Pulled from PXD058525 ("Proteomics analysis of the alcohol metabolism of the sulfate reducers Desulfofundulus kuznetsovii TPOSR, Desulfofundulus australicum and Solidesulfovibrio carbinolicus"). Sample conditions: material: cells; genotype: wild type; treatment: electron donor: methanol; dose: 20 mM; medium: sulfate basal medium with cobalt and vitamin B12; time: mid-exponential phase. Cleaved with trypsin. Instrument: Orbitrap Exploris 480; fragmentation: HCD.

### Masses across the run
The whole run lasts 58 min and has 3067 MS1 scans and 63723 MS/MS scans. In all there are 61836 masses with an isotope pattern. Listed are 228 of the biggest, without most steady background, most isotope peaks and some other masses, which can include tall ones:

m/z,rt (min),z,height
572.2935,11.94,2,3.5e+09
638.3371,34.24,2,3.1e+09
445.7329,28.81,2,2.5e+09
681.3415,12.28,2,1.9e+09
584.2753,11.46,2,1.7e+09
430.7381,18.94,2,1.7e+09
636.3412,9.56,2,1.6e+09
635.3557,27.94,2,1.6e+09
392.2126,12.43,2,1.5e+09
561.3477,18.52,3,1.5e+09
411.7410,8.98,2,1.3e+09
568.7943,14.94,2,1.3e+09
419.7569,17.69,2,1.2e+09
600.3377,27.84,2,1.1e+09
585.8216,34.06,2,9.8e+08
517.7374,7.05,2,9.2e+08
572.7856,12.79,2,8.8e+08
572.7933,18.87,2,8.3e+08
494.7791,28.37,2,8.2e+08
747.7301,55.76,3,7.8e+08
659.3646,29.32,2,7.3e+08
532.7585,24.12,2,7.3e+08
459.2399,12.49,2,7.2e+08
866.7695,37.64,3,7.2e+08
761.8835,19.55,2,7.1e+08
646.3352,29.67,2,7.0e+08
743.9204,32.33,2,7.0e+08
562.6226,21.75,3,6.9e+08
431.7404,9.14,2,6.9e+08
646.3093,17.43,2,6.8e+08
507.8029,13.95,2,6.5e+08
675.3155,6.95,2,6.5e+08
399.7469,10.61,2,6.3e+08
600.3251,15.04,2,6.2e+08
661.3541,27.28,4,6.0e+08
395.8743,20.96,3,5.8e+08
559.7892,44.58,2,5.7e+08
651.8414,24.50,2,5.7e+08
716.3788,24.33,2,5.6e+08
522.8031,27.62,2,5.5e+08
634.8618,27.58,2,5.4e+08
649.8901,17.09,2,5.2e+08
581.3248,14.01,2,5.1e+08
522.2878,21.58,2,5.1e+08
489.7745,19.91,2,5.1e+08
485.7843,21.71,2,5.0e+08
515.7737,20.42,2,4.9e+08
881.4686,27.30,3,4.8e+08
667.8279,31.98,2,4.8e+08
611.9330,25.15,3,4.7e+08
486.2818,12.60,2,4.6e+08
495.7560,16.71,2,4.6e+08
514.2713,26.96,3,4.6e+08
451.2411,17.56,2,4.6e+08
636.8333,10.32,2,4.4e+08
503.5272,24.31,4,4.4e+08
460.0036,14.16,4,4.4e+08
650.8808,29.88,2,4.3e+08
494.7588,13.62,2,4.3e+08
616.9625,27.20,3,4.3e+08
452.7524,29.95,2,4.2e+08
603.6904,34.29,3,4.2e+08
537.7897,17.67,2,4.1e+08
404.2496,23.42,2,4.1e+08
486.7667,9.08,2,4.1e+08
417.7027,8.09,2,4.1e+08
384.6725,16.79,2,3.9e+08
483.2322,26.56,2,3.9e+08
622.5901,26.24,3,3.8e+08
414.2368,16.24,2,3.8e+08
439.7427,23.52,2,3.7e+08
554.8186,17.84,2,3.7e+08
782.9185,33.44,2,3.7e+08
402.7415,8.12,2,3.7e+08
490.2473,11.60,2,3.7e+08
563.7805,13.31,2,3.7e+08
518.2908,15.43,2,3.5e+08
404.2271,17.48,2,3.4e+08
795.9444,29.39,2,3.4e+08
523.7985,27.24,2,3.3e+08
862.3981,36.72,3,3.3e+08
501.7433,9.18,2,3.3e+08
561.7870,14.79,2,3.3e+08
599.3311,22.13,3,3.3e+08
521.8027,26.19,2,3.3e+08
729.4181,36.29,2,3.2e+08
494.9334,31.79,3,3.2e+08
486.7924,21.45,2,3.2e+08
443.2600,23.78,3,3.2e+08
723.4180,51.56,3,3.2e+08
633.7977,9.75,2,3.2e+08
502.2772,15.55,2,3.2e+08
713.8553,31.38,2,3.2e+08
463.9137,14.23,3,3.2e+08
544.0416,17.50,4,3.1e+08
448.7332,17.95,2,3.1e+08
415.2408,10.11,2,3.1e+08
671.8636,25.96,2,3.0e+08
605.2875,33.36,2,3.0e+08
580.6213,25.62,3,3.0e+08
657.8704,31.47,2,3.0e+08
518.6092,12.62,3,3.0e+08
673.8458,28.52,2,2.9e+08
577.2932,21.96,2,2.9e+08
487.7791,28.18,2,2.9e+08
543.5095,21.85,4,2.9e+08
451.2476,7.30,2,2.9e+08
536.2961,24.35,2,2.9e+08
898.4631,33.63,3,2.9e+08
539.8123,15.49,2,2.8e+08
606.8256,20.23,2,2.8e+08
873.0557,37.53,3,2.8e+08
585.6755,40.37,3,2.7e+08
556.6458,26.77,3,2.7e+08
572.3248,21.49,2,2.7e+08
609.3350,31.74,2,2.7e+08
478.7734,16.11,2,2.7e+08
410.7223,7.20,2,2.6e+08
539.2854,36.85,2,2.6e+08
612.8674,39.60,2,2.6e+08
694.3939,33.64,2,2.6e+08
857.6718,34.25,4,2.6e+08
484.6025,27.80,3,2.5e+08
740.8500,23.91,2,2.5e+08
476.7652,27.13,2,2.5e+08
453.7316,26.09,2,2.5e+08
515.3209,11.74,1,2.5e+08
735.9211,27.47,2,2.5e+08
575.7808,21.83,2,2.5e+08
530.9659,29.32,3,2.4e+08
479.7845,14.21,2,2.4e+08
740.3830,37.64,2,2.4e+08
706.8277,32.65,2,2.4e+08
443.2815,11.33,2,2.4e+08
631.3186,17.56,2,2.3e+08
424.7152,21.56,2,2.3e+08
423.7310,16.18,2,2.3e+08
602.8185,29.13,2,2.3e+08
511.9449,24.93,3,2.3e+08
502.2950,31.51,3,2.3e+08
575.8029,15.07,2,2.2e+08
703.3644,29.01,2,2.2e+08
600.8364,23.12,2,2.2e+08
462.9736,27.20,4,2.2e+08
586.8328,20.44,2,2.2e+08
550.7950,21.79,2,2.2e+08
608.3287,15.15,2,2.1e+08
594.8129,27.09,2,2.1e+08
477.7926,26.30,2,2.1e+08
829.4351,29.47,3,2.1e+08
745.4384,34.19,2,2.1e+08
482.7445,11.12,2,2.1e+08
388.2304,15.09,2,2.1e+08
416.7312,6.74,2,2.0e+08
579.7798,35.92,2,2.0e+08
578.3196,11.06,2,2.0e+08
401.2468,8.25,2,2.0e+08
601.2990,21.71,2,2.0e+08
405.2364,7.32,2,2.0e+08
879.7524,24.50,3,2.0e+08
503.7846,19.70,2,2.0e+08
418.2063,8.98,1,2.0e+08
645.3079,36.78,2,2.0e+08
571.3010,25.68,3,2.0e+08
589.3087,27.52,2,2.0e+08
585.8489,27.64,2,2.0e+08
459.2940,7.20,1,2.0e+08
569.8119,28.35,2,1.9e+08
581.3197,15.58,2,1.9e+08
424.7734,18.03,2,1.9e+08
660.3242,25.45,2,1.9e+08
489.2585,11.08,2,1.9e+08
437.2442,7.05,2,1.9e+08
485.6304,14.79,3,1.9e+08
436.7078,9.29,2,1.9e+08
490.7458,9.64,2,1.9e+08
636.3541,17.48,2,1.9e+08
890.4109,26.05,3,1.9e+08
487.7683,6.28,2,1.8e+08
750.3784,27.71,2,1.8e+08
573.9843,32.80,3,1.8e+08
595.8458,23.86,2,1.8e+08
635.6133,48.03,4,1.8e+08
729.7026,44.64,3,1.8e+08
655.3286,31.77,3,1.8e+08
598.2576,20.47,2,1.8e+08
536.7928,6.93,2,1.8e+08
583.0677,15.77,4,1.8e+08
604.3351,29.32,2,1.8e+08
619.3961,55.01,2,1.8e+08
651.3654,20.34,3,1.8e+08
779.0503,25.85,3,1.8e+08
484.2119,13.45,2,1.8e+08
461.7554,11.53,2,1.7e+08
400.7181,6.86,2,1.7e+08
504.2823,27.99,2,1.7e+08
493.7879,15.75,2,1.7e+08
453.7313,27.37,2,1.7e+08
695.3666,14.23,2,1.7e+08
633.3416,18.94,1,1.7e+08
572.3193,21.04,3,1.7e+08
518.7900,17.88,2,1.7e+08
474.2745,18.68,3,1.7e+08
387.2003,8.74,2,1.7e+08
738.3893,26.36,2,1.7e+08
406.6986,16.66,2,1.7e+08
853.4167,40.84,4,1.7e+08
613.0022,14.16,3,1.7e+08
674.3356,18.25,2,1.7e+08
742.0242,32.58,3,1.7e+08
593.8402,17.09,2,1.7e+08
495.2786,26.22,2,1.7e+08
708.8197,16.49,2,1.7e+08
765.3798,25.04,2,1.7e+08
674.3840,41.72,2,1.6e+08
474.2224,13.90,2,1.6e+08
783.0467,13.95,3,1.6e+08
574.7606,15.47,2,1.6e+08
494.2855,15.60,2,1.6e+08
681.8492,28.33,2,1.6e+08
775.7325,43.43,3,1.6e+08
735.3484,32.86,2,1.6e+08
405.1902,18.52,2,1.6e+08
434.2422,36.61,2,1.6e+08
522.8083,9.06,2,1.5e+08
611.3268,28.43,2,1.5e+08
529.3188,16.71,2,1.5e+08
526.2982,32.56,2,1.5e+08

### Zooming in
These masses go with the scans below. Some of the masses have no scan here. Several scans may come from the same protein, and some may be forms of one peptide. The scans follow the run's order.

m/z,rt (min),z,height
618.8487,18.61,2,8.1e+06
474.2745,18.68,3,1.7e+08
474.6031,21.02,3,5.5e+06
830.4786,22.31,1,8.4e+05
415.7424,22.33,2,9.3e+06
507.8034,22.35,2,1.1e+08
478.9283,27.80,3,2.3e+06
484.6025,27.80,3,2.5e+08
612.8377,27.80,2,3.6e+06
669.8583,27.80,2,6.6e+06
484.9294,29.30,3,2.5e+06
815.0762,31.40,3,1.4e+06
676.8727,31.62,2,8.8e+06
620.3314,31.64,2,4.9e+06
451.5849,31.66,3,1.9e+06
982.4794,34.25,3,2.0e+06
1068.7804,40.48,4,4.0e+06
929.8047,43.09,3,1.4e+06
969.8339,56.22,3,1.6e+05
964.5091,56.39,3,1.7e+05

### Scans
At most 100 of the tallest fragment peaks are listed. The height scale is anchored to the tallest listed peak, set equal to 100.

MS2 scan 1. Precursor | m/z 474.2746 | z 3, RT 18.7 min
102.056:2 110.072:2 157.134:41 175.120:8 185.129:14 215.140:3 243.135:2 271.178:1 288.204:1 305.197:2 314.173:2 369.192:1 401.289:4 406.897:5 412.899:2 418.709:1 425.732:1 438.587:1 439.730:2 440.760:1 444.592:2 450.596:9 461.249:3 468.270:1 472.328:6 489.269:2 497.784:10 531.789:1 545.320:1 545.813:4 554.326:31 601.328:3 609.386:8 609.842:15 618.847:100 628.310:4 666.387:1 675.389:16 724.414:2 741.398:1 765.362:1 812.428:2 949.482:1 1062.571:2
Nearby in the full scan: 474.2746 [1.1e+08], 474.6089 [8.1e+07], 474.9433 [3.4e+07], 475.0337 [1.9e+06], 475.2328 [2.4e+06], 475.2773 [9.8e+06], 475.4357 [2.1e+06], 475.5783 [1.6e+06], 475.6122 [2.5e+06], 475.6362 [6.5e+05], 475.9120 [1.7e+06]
Peak labels:
ion	m/z
y1	175.120
y2	288.204
y3	401.289
y4	472.328
y5	609.386
y5²⁺	305.197
y6	724.414
y7²⁺	440.760
y8²⁺	497.784
y9²⁺	554.326
y10²⁺	618.847
y10³⁺	412.899
y11²⁺	675.389
y11³⁺	450.596
b2	185.129
b3	314.173
b7	812.428
b8	949.482
y2-NH3	271.178
y8-NH3²⁺	489.269
y9-H2O²⁺	545.320
y9-NH3²⁺	545.813
y10-H2O²⁺	609.842
y11-H2O²⁺	666.387
a2	157.134
precursor-H2O³⁺	468.270
internal LE-CO	215.140
internal LE	243.135
immonium E	102.056
immonium H	110.072
Sequence: ALELNRDHALIR
Match confidence: firm, 99%

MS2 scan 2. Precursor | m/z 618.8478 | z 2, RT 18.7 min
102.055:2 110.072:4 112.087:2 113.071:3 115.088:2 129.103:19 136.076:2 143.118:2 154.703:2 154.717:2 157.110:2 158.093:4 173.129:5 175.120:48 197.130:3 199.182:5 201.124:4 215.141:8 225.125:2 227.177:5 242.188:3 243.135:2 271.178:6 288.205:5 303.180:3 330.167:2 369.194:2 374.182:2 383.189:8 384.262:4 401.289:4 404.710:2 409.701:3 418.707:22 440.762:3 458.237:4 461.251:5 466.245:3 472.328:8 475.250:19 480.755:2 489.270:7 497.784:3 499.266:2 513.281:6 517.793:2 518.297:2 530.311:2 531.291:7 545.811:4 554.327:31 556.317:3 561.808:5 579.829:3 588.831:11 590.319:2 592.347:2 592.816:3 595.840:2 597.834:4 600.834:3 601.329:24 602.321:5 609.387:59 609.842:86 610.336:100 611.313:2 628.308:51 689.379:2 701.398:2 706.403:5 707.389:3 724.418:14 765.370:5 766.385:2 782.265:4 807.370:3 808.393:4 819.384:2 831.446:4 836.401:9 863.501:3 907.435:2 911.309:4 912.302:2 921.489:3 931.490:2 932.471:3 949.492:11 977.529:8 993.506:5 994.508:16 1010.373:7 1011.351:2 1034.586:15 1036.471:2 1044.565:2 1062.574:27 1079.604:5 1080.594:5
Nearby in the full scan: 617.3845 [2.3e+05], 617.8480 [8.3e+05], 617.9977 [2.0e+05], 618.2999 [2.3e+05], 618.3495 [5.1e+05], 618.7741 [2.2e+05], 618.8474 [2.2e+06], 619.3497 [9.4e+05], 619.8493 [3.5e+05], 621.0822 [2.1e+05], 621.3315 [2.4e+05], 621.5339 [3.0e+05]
Against scan 1, the neutral mass is about 184.12 Da lighter. Shared peaks include that scan's y2, y3, y4, y5, y6, y7²⁺, y8²⁺ and y9²⁺. Shifted by that mass: that scan's b7 to 628.308 (b5 here), b8 to 765.370 (b6 here).
Peak labels:
ion	m/z
y1	175.120
y2	288.205
y3	401.289
y4	472.328
y5	609.387
y6	724.418
y7²⁺	440.762
y8²⁺	497.784
y9²⁺	554.327
b2	243.135
b4	513.281
b5	628.308
b6	765.370
b6²⁺	383.189
b7	836.401
b7²⁺	418.707
b8	949.492
b8²⁺	475.250
b9	1062.574
y1-H2O	157.110
y1-NH3	158.093
y2-NH3	271.178
y3-NH3	384.262
y6-H2O	706.403
y6-NH3	707.389
y8-NH3	977.529
y8-NH3²⁺	489.270
y9-NH3²⁺	545.811
b2-H2O	225.125
b6-H2O²⁺	374.182
b7-NH3	819.384
b7-H2O²⁺	409.701
b8-NH3	932.471
b8-H2O²⁺	466.245
b9-H2O	1044.565
a1	102.055
a2	215.141
a9	1034.586
precursor-H2O²⁺	609.842
precursor-NH3²⁺	610.336
internal LI-CO	199.182
internal LI	227.177
internal LNRD	499.266
immonium H	110.072
immonium R-NH3	112.087
Sequence: ELNRDHALIR
Match confidence: firm, 99%

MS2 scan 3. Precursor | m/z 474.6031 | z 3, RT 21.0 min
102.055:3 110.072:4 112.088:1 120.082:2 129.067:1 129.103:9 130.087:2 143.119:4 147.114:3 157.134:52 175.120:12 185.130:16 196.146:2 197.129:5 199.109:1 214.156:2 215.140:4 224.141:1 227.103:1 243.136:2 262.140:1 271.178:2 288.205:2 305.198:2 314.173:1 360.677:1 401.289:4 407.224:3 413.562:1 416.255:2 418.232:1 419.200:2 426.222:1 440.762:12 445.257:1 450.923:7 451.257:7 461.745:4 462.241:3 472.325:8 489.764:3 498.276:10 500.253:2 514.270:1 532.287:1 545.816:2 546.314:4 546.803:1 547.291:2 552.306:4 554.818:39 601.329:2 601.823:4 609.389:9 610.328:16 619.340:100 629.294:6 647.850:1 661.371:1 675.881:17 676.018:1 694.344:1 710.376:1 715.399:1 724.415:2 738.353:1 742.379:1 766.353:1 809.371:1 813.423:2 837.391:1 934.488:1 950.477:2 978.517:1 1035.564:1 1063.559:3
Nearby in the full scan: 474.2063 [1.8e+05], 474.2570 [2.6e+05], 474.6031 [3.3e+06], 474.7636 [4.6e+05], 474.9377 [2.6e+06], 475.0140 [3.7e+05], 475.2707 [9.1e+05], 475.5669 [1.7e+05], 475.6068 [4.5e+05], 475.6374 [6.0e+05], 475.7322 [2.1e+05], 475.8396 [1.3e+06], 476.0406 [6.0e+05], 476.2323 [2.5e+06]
Compared with scan 1, this peptide measures about 0.99 Da heavier. Recurring here: scan 1's y1, y2, y3, y4, y5, y5²⁺, y6 and y7²⁺. Shifted by that mass, divided by the ion's charge: that scan's b7 to 813.423, b8 to 950.477, y8²⁺ to 498.276, y9²⁺ to 554.818, y10²⁺ to 619.340.
Peak labels:
ion	m/z
y1	175.120
y2	288.205
y3	401.289
y4	472.325
y5	609.389
y5²⁺	305.198
y6	724.415
y7²⁺	440.762
y8²⁺	498.276
y9²⁺	554.818
y10²⁺	619.340
y11²⁺	675.881
y11³⁺	450.923
b2	185.130
b3	314.173
b7	813.423
b8	950.477
y2-NH3	271.178
y8-NH3	978.517
y8-NH3²⁺	489.764
y9-H2O²⁺	545.816
a2	157.134
internal LE-CO	215.140
internal LE	243.136
internal LN(+0.98)RD	500.253
immonium E	102.055
immonium H	110.072
immonium R-NH3	112.088
y11³⁺ 13C	451.257
Sequence: ALELN(+0.98)RDHALIR
Match confidence: firm, 99%

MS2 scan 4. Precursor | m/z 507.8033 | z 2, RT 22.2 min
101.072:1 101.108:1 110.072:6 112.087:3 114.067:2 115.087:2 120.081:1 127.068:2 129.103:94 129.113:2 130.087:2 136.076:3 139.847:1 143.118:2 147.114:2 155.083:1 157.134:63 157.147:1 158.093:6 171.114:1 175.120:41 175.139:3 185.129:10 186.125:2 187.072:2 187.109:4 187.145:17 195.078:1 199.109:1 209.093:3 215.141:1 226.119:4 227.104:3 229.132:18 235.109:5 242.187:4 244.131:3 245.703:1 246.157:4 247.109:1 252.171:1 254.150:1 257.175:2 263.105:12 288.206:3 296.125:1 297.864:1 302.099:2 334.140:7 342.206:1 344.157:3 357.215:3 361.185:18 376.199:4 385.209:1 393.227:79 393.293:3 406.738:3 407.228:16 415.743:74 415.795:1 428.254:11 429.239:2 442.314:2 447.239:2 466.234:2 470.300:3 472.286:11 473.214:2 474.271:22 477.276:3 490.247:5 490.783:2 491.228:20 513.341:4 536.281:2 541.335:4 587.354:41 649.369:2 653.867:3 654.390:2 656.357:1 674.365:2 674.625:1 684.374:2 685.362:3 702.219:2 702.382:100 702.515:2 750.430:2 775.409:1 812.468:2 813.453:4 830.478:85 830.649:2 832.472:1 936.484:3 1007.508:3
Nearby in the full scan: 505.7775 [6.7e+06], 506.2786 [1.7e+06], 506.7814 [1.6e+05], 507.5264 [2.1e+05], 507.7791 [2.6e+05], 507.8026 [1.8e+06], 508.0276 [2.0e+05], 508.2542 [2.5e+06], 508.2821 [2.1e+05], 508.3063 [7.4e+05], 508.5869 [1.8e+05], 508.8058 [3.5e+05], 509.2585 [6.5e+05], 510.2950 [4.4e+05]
Peak labels:
ion	m/z
y1	175.120
y3	361.185
y4	474.271
y5	587.354
y6	702.382
y7	830.478
y7²⁺	415.743
y8²⁺	472.286
b2	185.129
b4	428.254
b5	541.335
y1-NH3	158.093
y3-NH3	344.157
y6-H2O	684.374
y6-NH3	685.362
y7-H2O	812.468
y7-NH3	813.453
y7-H2O²⁺	406.738
y7-NH3²⁺	407.228
a2	157.134
a5	513.341
internal LG-CO	143.118
internal LG	171.114
internal GE	187.072
internal IK	242.187
internal KD	244.131
internal DLL	342.206
internal IKD	357.215
internal IKDL	470.300
immonium K	101.108
immonium R-NH3	112.087
immonium R	129.113
Sequence: AIKDLLGER
Match confidence: firm, 99%

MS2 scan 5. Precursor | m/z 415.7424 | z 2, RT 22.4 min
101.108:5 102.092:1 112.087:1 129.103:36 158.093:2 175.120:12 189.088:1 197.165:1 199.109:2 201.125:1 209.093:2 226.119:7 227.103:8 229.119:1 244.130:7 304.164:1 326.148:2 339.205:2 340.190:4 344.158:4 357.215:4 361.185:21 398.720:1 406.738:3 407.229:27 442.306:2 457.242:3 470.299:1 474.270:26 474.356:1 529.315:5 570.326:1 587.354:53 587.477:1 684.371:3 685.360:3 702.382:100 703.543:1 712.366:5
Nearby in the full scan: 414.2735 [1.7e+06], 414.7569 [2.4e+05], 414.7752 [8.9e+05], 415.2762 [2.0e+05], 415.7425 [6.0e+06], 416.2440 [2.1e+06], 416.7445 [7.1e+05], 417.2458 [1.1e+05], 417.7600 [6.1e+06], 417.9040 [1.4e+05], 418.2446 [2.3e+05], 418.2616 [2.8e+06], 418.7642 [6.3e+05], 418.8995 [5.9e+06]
Compared with scan 4, the neutral mass is about 184.12 Da lighter. The two peak together, so the shorter may have broken off the longer in the ion source. The peaks in common include that scan's y1, y3, y4, y5 and y6. Shifted by that mass: that scan's b4 to 244.130 (b2 here), b5 to 357.215 (b3 here).
Peak labels:
ion	m/z
y1	175.120
y2	304.164
y3	361.185
y4	474.270
y5	587.354
y6	702.382
b2	244.130
b3	357.215
b4	470.299
y1-NH3	158.093
y3-NH3	344.158
y4-NH3	457.242
y5-NH3	570.326
y6-H2O	684.371
y6-NH3	685.360
b2-H2O	226.119
b2-NH3	227.103
b3-H2O	339.205
b3-NH3	340.190
a1	101.108
a4	442.306
precursor-H2O²⁺	406.738
precursor-NH3²⁺	407.229
internal DL-CO	201.125
internal DL	229.119
immonium R-NH3	112.087
Sequence: KDLLGER
Match confidence: firm, 98%

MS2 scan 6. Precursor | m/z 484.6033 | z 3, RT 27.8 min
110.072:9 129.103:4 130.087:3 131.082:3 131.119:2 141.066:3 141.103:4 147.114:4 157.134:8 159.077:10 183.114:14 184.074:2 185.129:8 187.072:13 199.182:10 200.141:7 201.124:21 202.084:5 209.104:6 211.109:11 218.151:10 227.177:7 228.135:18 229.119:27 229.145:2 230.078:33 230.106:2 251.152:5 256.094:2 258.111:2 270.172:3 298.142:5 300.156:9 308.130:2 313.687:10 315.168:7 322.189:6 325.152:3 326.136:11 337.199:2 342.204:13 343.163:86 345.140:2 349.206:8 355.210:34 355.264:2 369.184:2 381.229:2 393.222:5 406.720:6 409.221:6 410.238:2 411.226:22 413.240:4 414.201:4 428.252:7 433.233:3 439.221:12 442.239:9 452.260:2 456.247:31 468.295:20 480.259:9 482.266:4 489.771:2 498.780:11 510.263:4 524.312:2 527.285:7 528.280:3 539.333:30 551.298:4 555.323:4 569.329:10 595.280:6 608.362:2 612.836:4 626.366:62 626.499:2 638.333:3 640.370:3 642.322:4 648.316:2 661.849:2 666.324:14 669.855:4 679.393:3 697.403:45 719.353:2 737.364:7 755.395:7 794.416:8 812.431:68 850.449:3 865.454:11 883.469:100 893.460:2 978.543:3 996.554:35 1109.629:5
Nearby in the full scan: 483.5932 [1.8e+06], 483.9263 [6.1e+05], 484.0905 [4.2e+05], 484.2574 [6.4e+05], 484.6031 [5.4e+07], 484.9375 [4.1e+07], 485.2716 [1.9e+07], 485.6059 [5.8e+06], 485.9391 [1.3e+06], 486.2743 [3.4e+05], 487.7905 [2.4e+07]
Peak labels:
ion	m/z
y1	147.114
y2	218.151
y3	355.210
y4	468.295
y5	539.333
y5²⁺	270.172
y6	626.366
y6²⁺	313.687
y7	697.403
y7²⁺	349.206
y8	812.431
y8²⁺	406.720
y9	883.469
y9²⁺	442.239
y10	996.554
y10²⁺	498.780
y11	1109.629
y11²⁺	555.323
y12²⁺	612.836
y13²⁺	669.855
b2	228.135
b3	343.163
b4	456.247
b5	569.329
b6	640.370
b7	755.395
y1-H2O	129.103
y1-NH3	130.087
y2-NH3	201.124
y3-H2O	337.199
y7-H2O	679.393
y8-H2O	794.416
y9-H2O	865.454
y9-H2O²⁺	433.233
y10-H2O	978.543
y10-H2O²⁺	489.771
b2-NH3	211.109
b3-H2O	325.152
b3-NH3	326.136
b4-NH3	439.221
a2	200.141
a3	315.168
a4	428.252
internal AS-CO	131.082
internal AS-H2O	141.066
internal LA-CO	157.134
internal AS	159.077
internal LA	185.129
internal AD	187.072
internal LL-CO	199.182
internal ND-CO	202.084
internal HA	209.104
internal LL	227.177
internal DL	229.119
internal ND	230.078
internal LH	251.152
internal ADA	258.111
internal LAD	300.156
internal ALH	322.189
internal DLL	342.204
internal ADAS	345.140
internal SALH	409.221
internal DLLA	413.240
immonium H	110.072
Sequence: INDLLADASALHAK
Match confidence: firm, 99%

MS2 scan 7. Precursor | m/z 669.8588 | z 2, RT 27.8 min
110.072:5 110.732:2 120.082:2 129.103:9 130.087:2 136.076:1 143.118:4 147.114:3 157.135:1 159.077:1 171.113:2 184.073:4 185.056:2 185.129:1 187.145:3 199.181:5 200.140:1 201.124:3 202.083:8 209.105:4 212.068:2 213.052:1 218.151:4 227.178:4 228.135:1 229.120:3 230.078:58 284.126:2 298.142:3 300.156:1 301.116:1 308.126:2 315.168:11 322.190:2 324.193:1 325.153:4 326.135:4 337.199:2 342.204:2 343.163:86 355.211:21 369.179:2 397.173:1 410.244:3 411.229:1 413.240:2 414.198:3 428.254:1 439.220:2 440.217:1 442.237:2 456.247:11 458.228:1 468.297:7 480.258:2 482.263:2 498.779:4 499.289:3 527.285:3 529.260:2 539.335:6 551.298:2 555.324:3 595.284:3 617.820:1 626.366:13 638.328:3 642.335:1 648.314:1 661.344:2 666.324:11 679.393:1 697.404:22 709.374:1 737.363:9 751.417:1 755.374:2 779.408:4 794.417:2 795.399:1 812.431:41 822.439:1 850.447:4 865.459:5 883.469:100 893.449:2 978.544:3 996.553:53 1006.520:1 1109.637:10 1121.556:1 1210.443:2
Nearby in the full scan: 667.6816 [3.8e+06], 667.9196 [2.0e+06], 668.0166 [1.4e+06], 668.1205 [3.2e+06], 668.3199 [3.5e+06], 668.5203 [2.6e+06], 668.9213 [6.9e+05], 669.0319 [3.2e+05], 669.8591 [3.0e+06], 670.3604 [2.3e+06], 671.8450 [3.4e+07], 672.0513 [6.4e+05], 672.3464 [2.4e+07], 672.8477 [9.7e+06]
Against scan 6, the neutral mass is about 113.09 Da lighter. The two peak together, so the shorter may have broken off the longer in the ion source. Shared peaks include that scan's y7, y8, y9, y9²⁺, y10, y10²⁺, y11 and y11²⁺. Moved by the same mass: that scan's b3 to 230.078 (b2 here), b4 to 343.163 (b3 here), b5 to 456.247 (b4 here), b6 to 527.285 (b5 here).
Peak labels:
ion	m/z
y1	147.114
y2	218.151
y3	355.211
y4	468.297
y5	539.335
y6	626.366
y7	697.404
y8	812.431
y9	883.469
y9²⁺	442.237
y10	996.553
y10²⁺	498.779
y11	1109.637
y11²⁺	555.324
b2	230.078
b3	343.163
b4	456.247
b5	527.285
b11	1121.556
y1-H2O	129.103
y1-NH3	130.087
y2-H2O	200.140
y2-NH3	201.124
y3-H2O	337.199
y7-H2O	679.393
y8-H2O	794.417
y8-NH3	795.399
y9-H2O	865.459
y10-H2O	978.544
b2-H2O	212.068
b2-NH3	213.052
b3-H2O	325.153
b3-NH3	326.135
b4-NH3	439.220
a2	202.083
a3	315.168
a4	428.254
a5	499.289
precursor-NH3²⁺	661.344
internal LA-CO	157.135
internal AS	159.077
internal LA	185.129
internal LL-CO	199.181
internal HA	209.105
internal LL	227.178
internal DL	229.120
internal LAD	300.156
internal ALH	322.190
internal DLL	342.204
internal DLLA	413.240
immonium H	110.072
Sequence: NDLLADASALHAK
Match confidence: firm, 99%

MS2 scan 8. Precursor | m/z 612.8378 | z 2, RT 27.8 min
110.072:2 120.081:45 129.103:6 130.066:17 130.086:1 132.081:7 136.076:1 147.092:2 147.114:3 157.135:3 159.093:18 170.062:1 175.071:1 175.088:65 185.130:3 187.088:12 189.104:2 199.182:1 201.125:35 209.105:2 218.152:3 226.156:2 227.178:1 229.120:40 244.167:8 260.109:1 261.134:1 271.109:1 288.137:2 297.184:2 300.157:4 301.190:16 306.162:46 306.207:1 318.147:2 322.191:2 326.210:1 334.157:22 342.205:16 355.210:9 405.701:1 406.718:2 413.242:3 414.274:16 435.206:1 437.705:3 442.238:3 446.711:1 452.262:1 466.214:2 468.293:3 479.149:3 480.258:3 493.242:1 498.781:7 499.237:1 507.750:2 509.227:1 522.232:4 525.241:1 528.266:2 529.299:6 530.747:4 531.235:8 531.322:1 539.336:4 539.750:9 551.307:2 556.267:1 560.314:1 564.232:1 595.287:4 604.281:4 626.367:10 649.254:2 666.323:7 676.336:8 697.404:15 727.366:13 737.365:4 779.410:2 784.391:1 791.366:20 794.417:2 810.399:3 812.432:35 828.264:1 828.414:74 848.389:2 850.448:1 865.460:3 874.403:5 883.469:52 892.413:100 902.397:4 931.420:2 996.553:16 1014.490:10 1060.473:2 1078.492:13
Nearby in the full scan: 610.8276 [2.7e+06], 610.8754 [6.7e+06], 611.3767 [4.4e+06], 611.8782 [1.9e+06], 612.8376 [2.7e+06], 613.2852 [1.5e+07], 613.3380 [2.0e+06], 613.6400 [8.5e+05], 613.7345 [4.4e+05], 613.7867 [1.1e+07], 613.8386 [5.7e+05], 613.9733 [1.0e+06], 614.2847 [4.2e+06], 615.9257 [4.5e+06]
Compared with scan 7, the neutral mass is about 114.04 Da lighter. The two peak together, so the shorter may have broken off the longer in the ion source. The peaks in common include scan 7's y5, y6, y7, y8, y9, y9²⁺, y10 and y10²⁺. Shifted by that mass: that scan's b3 to 229.120 (b2 here), b4 to 342.205 (b3 here), b5 to 413.242 (b4 here).
Peak labels:
ion	m/z
y1	147.114
y2	218.152
y3	355.210
y4	468.293
y5	539.336
y6	626.367
y7	697.404
y8	812.432
y8²⁺	406.718
y9	883.469
y9²⁺	442.238
y10	996.553
y10²⁺	498.781
b2	229.120
b3	342.205
b4	413.242
b5	528.266
y1-H2O	129.103
y1-NH3	130.086
y8-H2O	794.417
y9-H2O	865.460
a2	201.125
internal LAD	300.157
internal ALH	322.191
immonium H	110.072
Sequence: DLLADASALHAK
Match confidence: firm, 99%

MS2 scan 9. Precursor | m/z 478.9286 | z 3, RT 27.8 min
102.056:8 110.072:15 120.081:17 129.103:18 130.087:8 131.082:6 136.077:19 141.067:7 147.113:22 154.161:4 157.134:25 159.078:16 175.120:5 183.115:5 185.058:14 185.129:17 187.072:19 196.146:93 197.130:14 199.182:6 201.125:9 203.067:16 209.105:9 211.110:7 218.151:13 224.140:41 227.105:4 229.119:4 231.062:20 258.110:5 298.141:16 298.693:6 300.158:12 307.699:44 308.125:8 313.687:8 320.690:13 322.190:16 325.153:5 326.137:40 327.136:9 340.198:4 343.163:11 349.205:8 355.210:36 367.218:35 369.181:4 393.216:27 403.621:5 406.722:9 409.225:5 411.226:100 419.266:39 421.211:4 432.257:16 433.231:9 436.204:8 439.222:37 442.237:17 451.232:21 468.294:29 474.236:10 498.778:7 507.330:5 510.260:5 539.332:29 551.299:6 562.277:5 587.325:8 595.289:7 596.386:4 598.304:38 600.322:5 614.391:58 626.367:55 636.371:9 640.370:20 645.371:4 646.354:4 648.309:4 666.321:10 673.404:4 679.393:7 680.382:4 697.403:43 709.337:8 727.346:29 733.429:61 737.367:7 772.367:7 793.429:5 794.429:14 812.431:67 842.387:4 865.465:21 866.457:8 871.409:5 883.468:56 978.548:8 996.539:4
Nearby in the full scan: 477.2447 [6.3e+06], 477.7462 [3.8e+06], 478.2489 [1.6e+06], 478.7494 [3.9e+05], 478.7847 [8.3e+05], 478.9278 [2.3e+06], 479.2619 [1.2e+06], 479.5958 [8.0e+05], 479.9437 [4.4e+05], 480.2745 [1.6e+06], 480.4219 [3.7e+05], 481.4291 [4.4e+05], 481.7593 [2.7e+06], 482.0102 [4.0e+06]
Against scan 6, this peptide measures about 17.02 Da lighter. Shared peaks include that scan's y6²⁺, y7, y7²⁺, y8, y8²⁺, y9, y9²⁺ and y10²⁺. Moved by the same mass: that scan's b2 to 211.110, b3 to 326.137, b4 to 439.222.
Peak labels:
ion	m/z
y1	147.113
y2	218.151
y3	355.210
y4	468.294
y5	539.332
y6	626.367
y6²⁺	313.687
y7	697.403
y7²⁺	349.205
y8	812.431
y8²⁺	406.722
y9	883.468
y9²⁺	442.237
y10²⁺	498.778
b2	211.110
b3	326.137
b4	439.222
y1-H2O	129.103
y1-NH3	130.087
y2-NH3	201.125
y7-H2O	679.393
y7-NH3	680.382
y7-H2O²⁺	340.198
y8-H2O	794.429
y9-H2O	865.465
y9-H2O²⁺	433.231
y10-H2O	978.548
b3-H2O	308.125
b4-H2O	421.211
a2	183.115
a3	298.141
a4	411.226
internal ADA	258.110
internal LAD	300.158
internal ALH	322.190
immonium H	110.072
Sequence: IN(-17.03)DLLADASALHAK
Match confidence: fair, 70%

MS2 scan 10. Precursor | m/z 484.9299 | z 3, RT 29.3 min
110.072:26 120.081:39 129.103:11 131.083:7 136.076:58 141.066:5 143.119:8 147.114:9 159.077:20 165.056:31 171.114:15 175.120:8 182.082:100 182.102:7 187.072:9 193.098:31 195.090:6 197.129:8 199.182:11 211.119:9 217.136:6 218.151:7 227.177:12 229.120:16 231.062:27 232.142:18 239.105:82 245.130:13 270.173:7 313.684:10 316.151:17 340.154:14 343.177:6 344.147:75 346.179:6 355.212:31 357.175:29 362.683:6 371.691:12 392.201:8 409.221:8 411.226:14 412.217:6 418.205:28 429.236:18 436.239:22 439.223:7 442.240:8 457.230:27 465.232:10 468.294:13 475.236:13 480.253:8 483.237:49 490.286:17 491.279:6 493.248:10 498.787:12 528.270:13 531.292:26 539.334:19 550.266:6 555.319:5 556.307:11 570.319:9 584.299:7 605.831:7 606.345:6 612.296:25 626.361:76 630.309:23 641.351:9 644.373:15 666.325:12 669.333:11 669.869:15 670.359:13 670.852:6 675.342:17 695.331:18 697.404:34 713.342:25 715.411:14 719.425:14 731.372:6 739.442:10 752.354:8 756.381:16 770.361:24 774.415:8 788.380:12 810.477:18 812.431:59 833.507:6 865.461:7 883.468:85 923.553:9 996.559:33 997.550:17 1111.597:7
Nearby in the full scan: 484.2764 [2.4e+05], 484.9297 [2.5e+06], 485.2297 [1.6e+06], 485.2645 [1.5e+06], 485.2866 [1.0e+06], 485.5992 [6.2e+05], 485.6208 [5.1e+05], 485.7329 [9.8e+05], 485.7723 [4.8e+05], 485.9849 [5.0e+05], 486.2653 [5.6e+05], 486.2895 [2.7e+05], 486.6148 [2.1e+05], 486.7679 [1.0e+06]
Against scan 6, the neutral mass is about 0.98 Da heavier. The peaks in common include scan 6's y6²⁺, y7, y8, y9, y9²⁺, y10, y10²⁺ and y11²⁺. Moved by the same mass: that scan's b2 to 229.120, b3 to 344.147, b4 to 457.230, b5 to 570.319, b6 to 641.351.
Peak labels:
ion	m/z
y1	147.114
y2	218.151
y3	355.212
y4	468.294
y5	539.334
y5²⁺	270.173
y6	626.361
y6²⁺	313.684
y7	697.404
y8	812.431
y9	883.468
y9²⁺	442.240
y10	996.559
y10²⁺	498.787
y11²⁺	555.319
y13²⁺	670.359
b2	229.120
b3	344.147
b4	457.230
b5	570.319
b6	641.351
b7	756.381
y1-H2O	129.103
y9-H2O	865.461
b4-H2O	439.223
a3	316.151
a4	429.236
internal SALH	409.221
immonium H	110.072
Sequence: IN(+0.98)DLLADASALHAK
Match confidence: firm, 98%

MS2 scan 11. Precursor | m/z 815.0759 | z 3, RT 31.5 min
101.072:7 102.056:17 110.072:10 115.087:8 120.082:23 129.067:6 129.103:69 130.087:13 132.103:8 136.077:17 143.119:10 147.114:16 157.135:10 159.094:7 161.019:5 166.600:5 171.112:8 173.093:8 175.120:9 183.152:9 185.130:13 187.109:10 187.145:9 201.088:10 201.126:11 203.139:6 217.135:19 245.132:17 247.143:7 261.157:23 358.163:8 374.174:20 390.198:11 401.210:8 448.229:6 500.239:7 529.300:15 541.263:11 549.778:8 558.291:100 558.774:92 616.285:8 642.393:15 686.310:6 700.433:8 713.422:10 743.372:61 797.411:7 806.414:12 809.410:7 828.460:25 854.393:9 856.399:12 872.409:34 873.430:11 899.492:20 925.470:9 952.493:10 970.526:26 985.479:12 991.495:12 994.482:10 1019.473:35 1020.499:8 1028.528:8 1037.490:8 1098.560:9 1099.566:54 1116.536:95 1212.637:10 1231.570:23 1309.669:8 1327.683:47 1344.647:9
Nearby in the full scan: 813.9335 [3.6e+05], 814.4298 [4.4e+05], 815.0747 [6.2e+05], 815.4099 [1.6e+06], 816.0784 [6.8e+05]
Peak labels:
ion	m/z
y1	147.114
y2	261.157
y3	390.198
y5	558.291
y7	743.372
y8	872.409
y9	1019.473
y10	1116.536
y10²⁺	558.774
y11	1231.570
y11²⁺	616.285
y12	1344.647
b5	529.300
b6	642.393
b7	713.422
b8	828.460
b9	899.492
b10	970.526
b11	1099.566
b12	1212.637
b13	1327.683
y1-H2O	129.103
y1-NH3	130.087
y5-NH3	541.263
y8-H2O	854.393
b13-H2O	1309.669
precursor-NH3³⁺	809.410
internal LA-CO	157.135
internal AE-CO	173.093
internal LA	185.130
internal AE	201.088
internal ELD	358.163
internal PFE	374.174
immonium Q	101.072
immonium E	102.056
immonium F	120.082
Sequence: LKSAELADAAELDPFEGQPAENK
Match confidence: firm, 99%

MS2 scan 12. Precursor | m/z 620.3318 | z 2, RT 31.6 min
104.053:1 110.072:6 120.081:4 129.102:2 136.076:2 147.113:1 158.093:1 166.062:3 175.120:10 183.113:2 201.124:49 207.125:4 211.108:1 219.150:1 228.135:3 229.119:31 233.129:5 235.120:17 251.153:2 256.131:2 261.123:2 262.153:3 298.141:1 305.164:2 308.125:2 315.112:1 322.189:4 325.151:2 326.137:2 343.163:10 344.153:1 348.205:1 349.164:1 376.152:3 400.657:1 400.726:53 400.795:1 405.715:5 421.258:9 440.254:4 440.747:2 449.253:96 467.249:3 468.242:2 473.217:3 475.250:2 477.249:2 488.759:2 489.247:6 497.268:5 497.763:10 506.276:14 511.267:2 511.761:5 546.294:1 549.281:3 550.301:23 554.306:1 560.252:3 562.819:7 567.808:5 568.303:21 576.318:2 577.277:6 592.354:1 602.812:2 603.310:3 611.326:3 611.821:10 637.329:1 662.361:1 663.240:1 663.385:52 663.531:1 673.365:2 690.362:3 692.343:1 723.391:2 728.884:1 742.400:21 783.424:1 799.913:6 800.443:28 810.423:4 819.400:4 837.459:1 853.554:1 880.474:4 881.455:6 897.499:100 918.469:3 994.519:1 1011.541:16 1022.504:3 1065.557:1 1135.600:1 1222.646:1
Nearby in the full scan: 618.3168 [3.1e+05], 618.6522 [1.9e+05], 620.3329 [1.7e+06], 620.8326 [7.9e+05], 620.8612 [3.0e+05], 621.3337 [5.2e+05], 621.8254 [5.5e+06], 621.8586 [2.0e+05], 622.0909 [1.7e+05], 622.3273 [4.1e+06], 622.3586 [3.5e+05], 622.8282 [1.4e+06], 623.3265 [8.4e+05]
Peak labels:
ion	m/z
y1	175.120
y2	322.189
y3	421.258
y4	550.301
y5	663.385
y6	800.443
y6²⁺	400.726
y7	897.499
y7²⁺	449.253
y8	1011.541
y8²⁺	506.276
y9²⁺	562.819
b2	229.119
b3	343.163
b5	577.277
b6	690.362
b7	819.400
b8	918.469
y1-NH3	158.093
y2-NH3	305.164
y6-NH3	783.424
y7-NH3	880.474
y8-NH3	994.519
y8-H2O²⁺	497.268
y8-NH3²⁺	497.763
y9-NH3²⁺	554.306
b2-H2O	211.108
b3-H2O	325.151
b3-NH3	326.137
b5-NH3	560.252
a2	201.124
a5	549.281
a6	662.361
precursor-H2O²⁺	611.326
precursor-NH3²⁺	611.821
internal PH-CO	207.125
internal LN	228.135
internal PH	235.120
internal HL	251.153
internal PHL	348.205
internal NPH	349.164
internal PHLE	477.249
internal PHLEV	576.318
immonium H	110.072
immonium F	120.081
Sequence: DLNPHLEVFR
Match confidence: firm, 99%

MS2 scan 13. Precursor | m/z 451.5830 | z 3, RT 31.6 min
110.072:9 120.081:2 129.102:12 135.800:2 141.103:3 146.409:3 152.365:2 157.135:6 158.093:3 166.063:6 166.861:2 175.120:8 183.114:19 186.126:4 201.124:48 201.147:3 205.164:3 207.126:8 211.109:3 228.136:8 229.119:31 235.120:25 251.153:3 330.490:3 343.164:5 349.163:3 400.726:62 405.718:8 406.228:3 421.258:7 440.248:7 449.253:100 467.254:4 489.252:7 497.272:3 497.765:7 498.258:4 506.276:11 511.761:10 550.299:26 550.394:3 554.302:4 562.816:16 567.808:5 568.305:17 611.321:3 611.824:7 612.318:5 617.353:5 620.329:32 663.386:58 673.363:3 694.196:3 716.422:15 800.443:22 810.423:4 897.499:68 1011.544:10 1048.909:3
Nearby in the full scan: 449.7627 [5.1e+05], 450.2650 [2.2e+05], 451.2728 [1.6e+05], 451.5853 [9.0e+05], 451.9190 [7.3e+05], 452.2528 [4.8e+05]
Relative to scan 12, this peptide measures about 113.08 Da heavier. The two peak together, so the shorter may have broken off the longer in the ion source. Shared peaks include that scan's y5, y6, y6²⁺, y7, y7²⁺, y8, y8²⁺ and y9²⁺.
Peak labels:
ion	m/z
y1	175.120
y3	421.258
y4	550.299
y5	663.386
y6	800.443
y6²⁺	400.726
y7	897.499
y7²⁺	449.253
y8	1011.544
y8²⁺	506.276
y9²⁺	562.816
y10²⁺	620.329
b2	229.119
y1-NH3	158.093
y7-H2O²⁺	440.248
y8-H2O²⁺	497.272
y8-NH3²⁺	497.765
y9-NH3²⁺	554.302
y10-H2O²⁺	611.321
y10-NH3²⁺	611.824
b2-H2O	211.109
a2	201.124
internal PH-CO	207.126
internal LN	228.136
internal PH	235.120
internal HL	251.153
internal DLN	343.164
internal NPH	349.163
immonium H	110.072
immonium F	120.081
Sequence: LDLNPHLEVFR
Match confidence: firm, 99%

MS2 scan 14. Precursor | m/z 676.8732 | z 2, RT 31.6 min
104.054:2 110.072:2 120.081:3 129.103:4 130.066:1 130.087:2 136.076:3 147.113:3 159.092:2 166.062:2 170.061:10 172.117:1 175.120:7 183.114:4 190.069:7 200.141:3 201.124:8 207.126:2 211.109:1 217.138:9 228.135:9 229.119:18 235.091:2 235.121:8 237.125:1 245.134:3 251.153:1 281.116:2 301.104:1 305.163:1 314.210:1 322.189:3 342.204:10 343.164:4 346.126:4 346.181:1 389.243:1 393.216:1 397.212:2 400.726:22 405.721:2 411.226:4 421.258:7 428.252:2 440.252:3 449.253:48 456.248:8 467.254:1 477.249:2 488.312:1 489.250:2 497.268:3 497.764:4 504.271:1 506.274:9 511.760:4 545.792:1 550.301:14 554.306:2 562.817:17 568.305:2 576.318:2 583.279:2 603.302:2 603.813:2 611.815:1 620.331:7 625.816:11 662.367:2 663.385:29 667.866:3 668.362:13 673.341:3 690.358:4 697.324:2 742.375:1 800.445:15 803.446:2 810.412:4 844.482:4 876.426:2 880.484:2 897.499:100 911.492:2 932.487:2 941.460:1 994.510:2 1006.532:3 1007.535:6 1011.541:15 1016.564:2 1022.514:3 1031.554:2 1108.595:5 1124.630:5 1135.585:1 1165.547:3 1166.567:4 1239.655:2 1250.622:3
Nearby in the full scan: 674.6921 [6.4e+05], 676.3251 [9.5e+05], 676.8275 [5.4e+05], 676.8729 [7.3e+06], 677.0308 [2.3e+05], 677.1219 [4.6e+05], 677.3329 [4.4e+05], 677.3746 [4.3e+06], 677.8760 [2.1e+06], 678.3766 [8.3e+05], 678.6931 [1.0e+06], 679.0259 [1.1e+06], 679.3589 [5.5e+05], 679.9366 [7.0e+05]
Same neutral mass as scan 13, in a different charge state and at about the same time. Recurring here: that scan's y6, y6²⁺, y7, y7²⁺, y8, y8²⁺, y9²⁺ and y10²⁺.
Peak labels:
ion	m/z
y1	175.120
y2	322.189
y3	421.258
y4	550.301
y5	663.385
y6	800.445
y6²⁺	400.726
y7	897.499
y7²⁺	449.253
y8	1011.541
y8²⁺	506.274
y9	1124.630
y9²⁺	562.817
y10	1239.655
y10²⁺	620.331
b2	229.119
b3	342.204
b4	456.248
b6	690.358
b7	803.446
b8	932.487
b9	1031.554
y2-NH3	305.163
y7-H2O²⁺	440.252
y8-NH3	994.510
y8-H2O²⁺	497.268
y8-NH3²⁺	497.764
y9-NH3²⁺	554.306
y10-NH3²⁺	611.815
b2-H2O	211.109
a2	201.124
a3	314.210
a4	428.252
a6	662.367
precursor-H2O²⁺	667.866
precursor-NH3²⁺	668.362
internal LN-CO	200.141
internal PH-CO	207.126
internal LN	228.135
internal PH	235.121
internal HL	251.153
internal DLN	343.164
internal PHLE	477.249
internal PHLEV	576.318
immonium H	110.072
immonium F	120.081
Sequence: LDLNPHLEVFR
Match confidence: firm, 99%

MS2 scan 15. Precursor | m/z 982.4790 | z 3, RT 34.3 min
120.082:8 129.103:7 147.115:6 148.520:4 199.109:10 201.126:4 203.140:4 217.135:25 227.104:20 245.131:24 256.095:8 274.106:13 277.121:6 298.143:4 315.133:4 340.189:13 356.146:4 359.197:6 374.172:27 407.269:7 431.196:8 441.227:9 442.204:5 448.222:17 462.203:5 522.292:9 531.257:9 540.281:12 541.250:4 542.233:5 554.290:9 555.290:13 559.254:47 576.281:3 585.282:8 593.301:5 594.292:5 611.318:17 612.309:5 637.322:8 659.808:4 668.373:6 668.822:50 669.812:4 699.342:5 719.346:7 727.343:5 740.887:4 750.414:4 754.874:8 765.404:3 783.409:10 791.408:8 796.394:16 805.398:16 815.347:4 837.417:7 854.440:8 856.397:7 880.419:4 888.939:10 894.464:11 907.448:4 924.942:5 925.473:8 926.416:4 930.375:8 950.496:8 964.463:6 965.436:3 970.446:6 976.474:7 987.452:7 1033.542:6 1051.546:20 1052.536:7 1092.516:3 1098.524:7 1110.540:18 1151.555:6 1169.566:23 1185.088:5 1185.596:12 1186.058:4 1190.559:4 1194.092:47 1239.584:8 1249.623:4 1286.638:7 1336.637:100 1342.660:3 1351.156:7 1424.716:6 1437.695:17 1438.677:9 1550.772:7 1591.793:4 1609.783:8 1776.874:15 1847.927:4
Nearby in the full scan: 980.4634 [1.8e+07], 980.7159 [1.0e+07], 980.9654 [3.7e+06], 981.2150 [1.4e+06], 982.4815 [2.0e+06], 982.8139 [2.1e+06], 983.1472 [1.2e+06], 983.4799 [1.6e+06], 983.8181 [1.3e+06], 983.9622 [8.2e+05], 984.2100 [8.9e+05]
Peak labels:
ion	m/z
y1	147.115
y3	407.269
y4	522.292
y5	637.322
y6	750.414
y8	894.464
y10	1110.540
y11	1239.584
y12	1336.637
y12²⁺	668.822
y13	1437.695
y13²⁺	719.346
y14	1550.772
y16	1776.874
y16²⁺	888.939
y17	1847.927
y22²⁺	1194.092
y24²⁺	1286.638
y25²⁺	1351.156
y26²⁺	1424.716
b2	245.131
b3	374.172
b4	431.196
b5	559.254
b7	727.343
b8	856.397
b9	970.446
b10	1098.524
b11	1169.566
b11²⁺	585.282
b14²⁺	754.874
b15	1609.783
b15²⁺	805.398
y1-H2O	129.103
y9-NH3	964.463
y10-H2O	1092.516
y12-H2O²⁺	659.808
y16-NH3²⁺	880.419
y22-H2O²⁺	1185.088
y22-NH3²⁺	1185.596
y23-NH3²⁺	1249.623
y25-NH3²⁺	1342.660
b5-H2O	541.250
b5-NH3	542.233
b11-H2O	1151.555
b11-H2O²⁺	576.281
b15-H2O	1591.793
b15-H2O²⁺	796.394
a2	217.135
a5	531.257
precursor-H2O³⁺	976.474
internal TP	199.109
internal SL	201.126
internal PE	227.104
internal ESG-H2O	256.095
internal ESG	274.106
internal FE	277.121
internal PAE	298.143
internal EGQ	315.133
internal PEL	340.189
internal PEE	356.146
internal FEGQ	462.203
internal PAENK	540.281
internal PAENKA	611.318
immonium F	120.082
Sequence: PFEGQPAENKAPELTPEESGSLDDFLK
Match confidence: firm, 99%

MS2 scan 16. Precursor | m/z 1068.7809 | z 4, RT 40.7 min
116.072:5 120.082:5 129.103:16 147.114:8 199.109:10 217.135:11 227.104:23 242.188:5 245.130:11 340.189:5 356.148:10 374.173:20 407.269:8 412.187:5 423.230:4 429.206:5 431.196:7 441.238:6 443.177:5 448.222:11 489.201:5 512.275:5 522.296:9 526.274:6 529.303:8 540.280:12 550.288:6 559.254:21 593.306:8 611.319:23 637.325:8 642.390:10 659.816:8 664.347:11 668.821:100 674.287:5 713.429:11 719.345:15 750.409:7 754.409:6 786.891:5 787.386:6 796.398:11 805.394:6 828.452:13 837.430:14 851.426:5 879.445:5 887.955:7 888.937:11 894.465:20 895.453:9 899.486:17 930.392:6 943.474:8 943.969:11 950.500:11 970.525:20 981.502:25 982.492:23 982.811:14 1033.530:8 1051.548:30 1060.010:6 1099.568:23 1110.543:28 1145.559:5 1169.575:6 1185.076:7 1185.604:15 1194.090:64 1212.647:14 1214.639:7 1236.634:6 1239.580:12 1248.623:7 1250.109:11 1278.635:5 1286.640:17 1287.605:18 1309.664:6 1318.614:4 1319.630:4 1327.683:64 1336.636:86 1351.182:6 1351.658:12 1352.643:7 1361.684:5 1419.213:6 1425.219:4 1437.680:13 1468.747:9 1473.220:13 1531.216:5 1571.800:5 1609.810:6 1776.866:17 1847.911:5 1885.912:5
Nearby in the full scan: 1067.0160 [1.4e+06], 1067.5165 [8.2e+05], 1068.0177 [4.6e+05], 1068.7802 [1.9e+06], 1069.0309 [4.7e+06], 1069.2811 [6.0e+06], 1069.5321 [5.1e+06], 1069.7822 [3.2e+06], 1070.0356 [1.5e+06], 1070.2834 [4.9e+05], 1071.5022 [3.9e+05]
Against scan 15, this peptide measures about 1326.68 Da heavier. Shared peaks include that scan's y12²⁺, y13, y13²⁺, y16, y16²⁺, y17, y22²⁺ and y24²⁺. Shifted by that mass, divided by the ion's charge: that scan's b2 to 1571.800 (b15 here), b5 to 1885.912 (b18 here), b11²⁺ to 1248.623 (b24²⁺ here), b15²⁺ to 1468.747 (b28²⁺ here).
Peak labels:
ion	m/z
y1	147.114
y3	407.269
y4	522.296
y5	637.325
y6	750.409
y7	837.430
y8	894.465
y9	981.502
y10	1110.543
y11	1239.580
y12	1336.636
y12²⁺	668.821
y13	1437.680
y13²⁺	719.345
y16	1776.866
y16²⁺	888.937
y17	1847.911
y21²⁺	1145.559
y22²⁺	1194.090
y22³⁺	796.398
y24²⁺	1286.640
y27²⁺	1473.220
y27³⁺	982.492
b2	242.188
b5	529.303
b6	642.390
b7	713.429
b8	828.452
b9	899.486
b10	970.525
b11	1099.568
b11²⁺	550.288
b12	1212.647
b13	1327.683
b13²⁺	664.347
b15	1571.800
b17²⁺	879.445
b18	1885.912
b18²⁺	943.474
b24²⁺	1248.623
b26²⁺	1361.684
b28²⁺	1468.747
y1-H2O	129.103
y12-H2O	1318.614
y12-NH3	1319.630
y12-H2O²⁺	659.816
y22-H2O²⁺	1185.076
b5-NH3	512.275
b9-H2O²⁺	441.238
b13-H2O	1309.664
internal TP	199.109
internal PF-CO	217.135
internal PE	227.104
internal PF	245.130
internal PEL	340.189
internal PEE	356.148
internal PFE	374.173
internal EGQP	412.187
internal PFEG	431.196
internal PEES	443.177
internal DPFE	489.201
internal PAENK	540.280
internal PFEGQ	559.254
internal PAENKA	611.319
immonium F	120.082
b18²⁺ 13C	943.969
Sequence: LKSAELADAAELDPFEGQPAENKAPELTPEESGSLDDFLK
Match confidence: firm, 99%

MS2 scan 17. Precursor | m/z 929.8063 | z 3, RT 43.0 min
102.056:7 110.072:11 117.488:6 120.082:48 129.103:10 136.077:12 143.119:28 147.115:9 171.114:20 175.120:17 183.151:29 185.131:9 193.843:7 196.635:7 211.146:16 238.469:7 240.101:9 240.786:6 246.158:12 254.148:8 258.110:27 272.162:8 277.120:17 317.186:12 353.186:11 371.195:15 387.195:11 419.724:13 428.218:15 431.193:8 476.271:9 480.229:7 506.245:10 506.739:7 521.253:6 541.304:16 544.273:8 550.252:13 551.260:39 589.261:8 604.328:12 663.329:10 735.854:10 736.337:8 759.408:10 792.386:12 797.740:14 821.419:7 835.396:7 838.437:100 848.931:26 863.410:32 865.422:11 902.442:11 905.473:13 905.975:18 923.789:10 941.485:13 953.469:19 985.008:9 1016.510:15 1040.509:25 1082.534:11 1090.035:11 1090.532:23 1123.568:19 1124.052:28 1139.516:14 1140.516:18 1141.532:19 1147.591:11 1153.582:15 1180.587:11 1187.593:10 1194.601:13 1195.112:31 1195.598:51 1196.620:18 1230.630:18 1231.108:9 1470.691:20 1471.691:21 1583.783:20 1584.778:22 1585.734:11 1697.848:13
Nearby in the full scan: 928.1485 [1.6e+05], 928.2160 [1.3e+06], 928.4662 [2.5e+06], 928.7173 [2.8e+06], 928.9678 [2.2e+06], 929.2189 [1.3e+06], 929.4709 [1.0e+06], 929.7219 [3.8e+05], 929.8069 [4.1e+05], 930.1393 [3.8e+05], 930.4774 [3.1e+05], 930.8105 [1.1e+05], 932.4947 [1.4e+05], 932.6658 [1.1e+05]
Peak labels: -
Sequence: no peptide assigned

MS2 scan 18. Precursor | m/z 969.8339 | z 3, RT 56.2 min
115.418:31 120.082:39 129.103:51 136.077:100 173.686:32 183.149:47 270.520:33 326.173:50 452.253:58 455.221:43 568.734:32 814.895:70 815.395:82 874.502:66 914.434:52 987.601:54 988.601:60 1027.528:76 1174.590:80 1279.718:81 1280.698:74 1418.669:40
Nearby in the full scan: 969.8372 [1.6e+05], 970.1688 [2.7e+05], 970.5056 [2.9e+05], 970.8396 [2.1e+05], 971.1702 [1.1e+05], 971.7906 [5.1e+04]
Peak labels:
ion	m/z
y4	452.253
y8	914.434
y9	1027.528
y10	1174.590
y12	1418.669
y14²⁺	814.895
b8	874.502
b9	987.601
b11	1279.718
y1-H2O	129.103
internal PID	326.173
immonium F	120.082
immonium Y	136.077
y14²⁺ 13C	815.395
b9 13C	988.601
Sequence: AKGLEVLYLYEPIDEFIM(+15.99)DSIGTFK
Match confidence: good, 90%

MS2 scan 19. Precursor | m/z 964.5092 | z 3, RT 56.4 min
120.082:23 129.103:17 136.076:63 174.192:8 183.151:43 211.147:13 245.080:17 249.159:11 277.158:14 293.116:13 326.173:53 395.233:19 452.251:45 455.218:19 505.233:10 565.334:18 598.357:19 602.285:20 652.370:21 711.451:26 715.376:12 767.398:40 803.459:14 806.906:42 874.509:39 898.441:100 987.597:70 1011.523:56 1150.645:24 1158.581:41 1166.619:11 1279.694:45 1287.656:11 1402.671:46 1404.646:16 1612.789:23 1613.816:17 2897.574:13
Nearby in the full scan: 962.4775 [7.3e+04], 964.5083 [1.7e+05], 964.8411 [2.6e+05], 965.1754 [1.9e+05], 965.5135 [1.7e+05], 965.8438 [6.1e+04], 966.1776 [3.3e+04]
Compared with scan 18, the neutral mass is about 15.97 Da lighter. The peaks in common include scan 18's b8, b9, b11 and y4. Shifted by that mass, divided by the ion's charge: that scan's y8 to 898.441, y12 to 1402.671, y14²⁺ to 806.906.
Peak labels:
ion	m/z
y3	395.233
y4	452.251
y5	565.334
y6	652.370
y7	767.398
y8	898.441
y9	1011.523
y10	1158.581
y11	1287.656
y12	1402.671
y14	1612.789
y14²⁺	806.906
b6	598.357
b7	711.451
b8	874.509
b9	987.597
b10	1150.645
b11	1279.694
y1-H2O	129.103
y2-NH3	277.158
internal PI-CO	183.151
internal PI	211.147
internal DE	245.080
internal YE	293.116
internal PID	326.173
internal EPID	455.218
internal IDEF	505.233
internal PIDEF	602.285
immonium F	120.082
immonium Y	136.076
Sequence: AKGLEVLYLYEPIDEFIMDSIGTFK
Match confidence: firm, 99%

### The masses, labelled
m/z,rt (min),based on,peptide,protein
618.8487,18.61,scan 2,ELNRDHALIR,htpG
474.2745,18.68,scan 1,ALELNRDHALIR,htpG
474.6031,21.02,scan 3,ALELN(+0.98)RDHALIR,htpG
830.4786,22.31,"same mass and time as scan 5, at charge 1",KDLLGER,htpG
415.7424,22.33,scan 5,KDLLGER,htpG
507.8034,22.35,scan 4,AIKDLLGER,htpG
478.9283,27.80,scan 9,IN(-17.03)DLLADASALHAK (uncertain),"htpG, if the peptide is right"
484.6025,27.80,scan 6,INDLLADASALHAK,htpG
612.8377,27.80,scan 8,DLLADASALHAK,htpG
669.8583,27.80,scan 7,NDLLADASALHAK,htpG
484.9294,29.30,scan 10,IN(+0.98)DLLADASALHAK,htpG
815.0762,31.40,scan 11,LKSAELADAAELDPFEGQPAENK,htpG
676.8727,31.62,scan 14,LDLNPHLEVFR,htpG
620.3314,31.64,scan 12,DLNPHLEVFR,htpG
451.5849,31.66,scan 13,LDLNPHLEVFR,htpG
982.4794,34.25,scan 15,PFEGQPAENKAPELTPEESGSLDDFLK,htpG
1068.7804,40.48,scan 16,LKSAELADAAELDPFEGQPAENKAPELTPEESGSLDDFLK,htpG
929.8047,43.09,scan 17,no label,-
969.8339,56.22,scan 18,AKGLEVLYLYEPIDEFIM(+15.99)DSIGTFK,htpG
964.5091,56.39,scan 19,AKGLEVLYLYEPIDEFIMDSIGTFK,htpG

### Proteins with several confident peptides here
- Scans 1, 2, 3, 4, 5, 6, 7, 8, 10, 11, 12, 13, 14, 15, 16, 18 and 19: 13 peptides of Chaperone protein HtpG (htpG, A0A4P6HHB8, Solidesulfovibrio carbinolicus). These scans cover residues 440-475, 479-527, 572-583 and 626-639 of its 639 residues. Scan 9 may belong here too.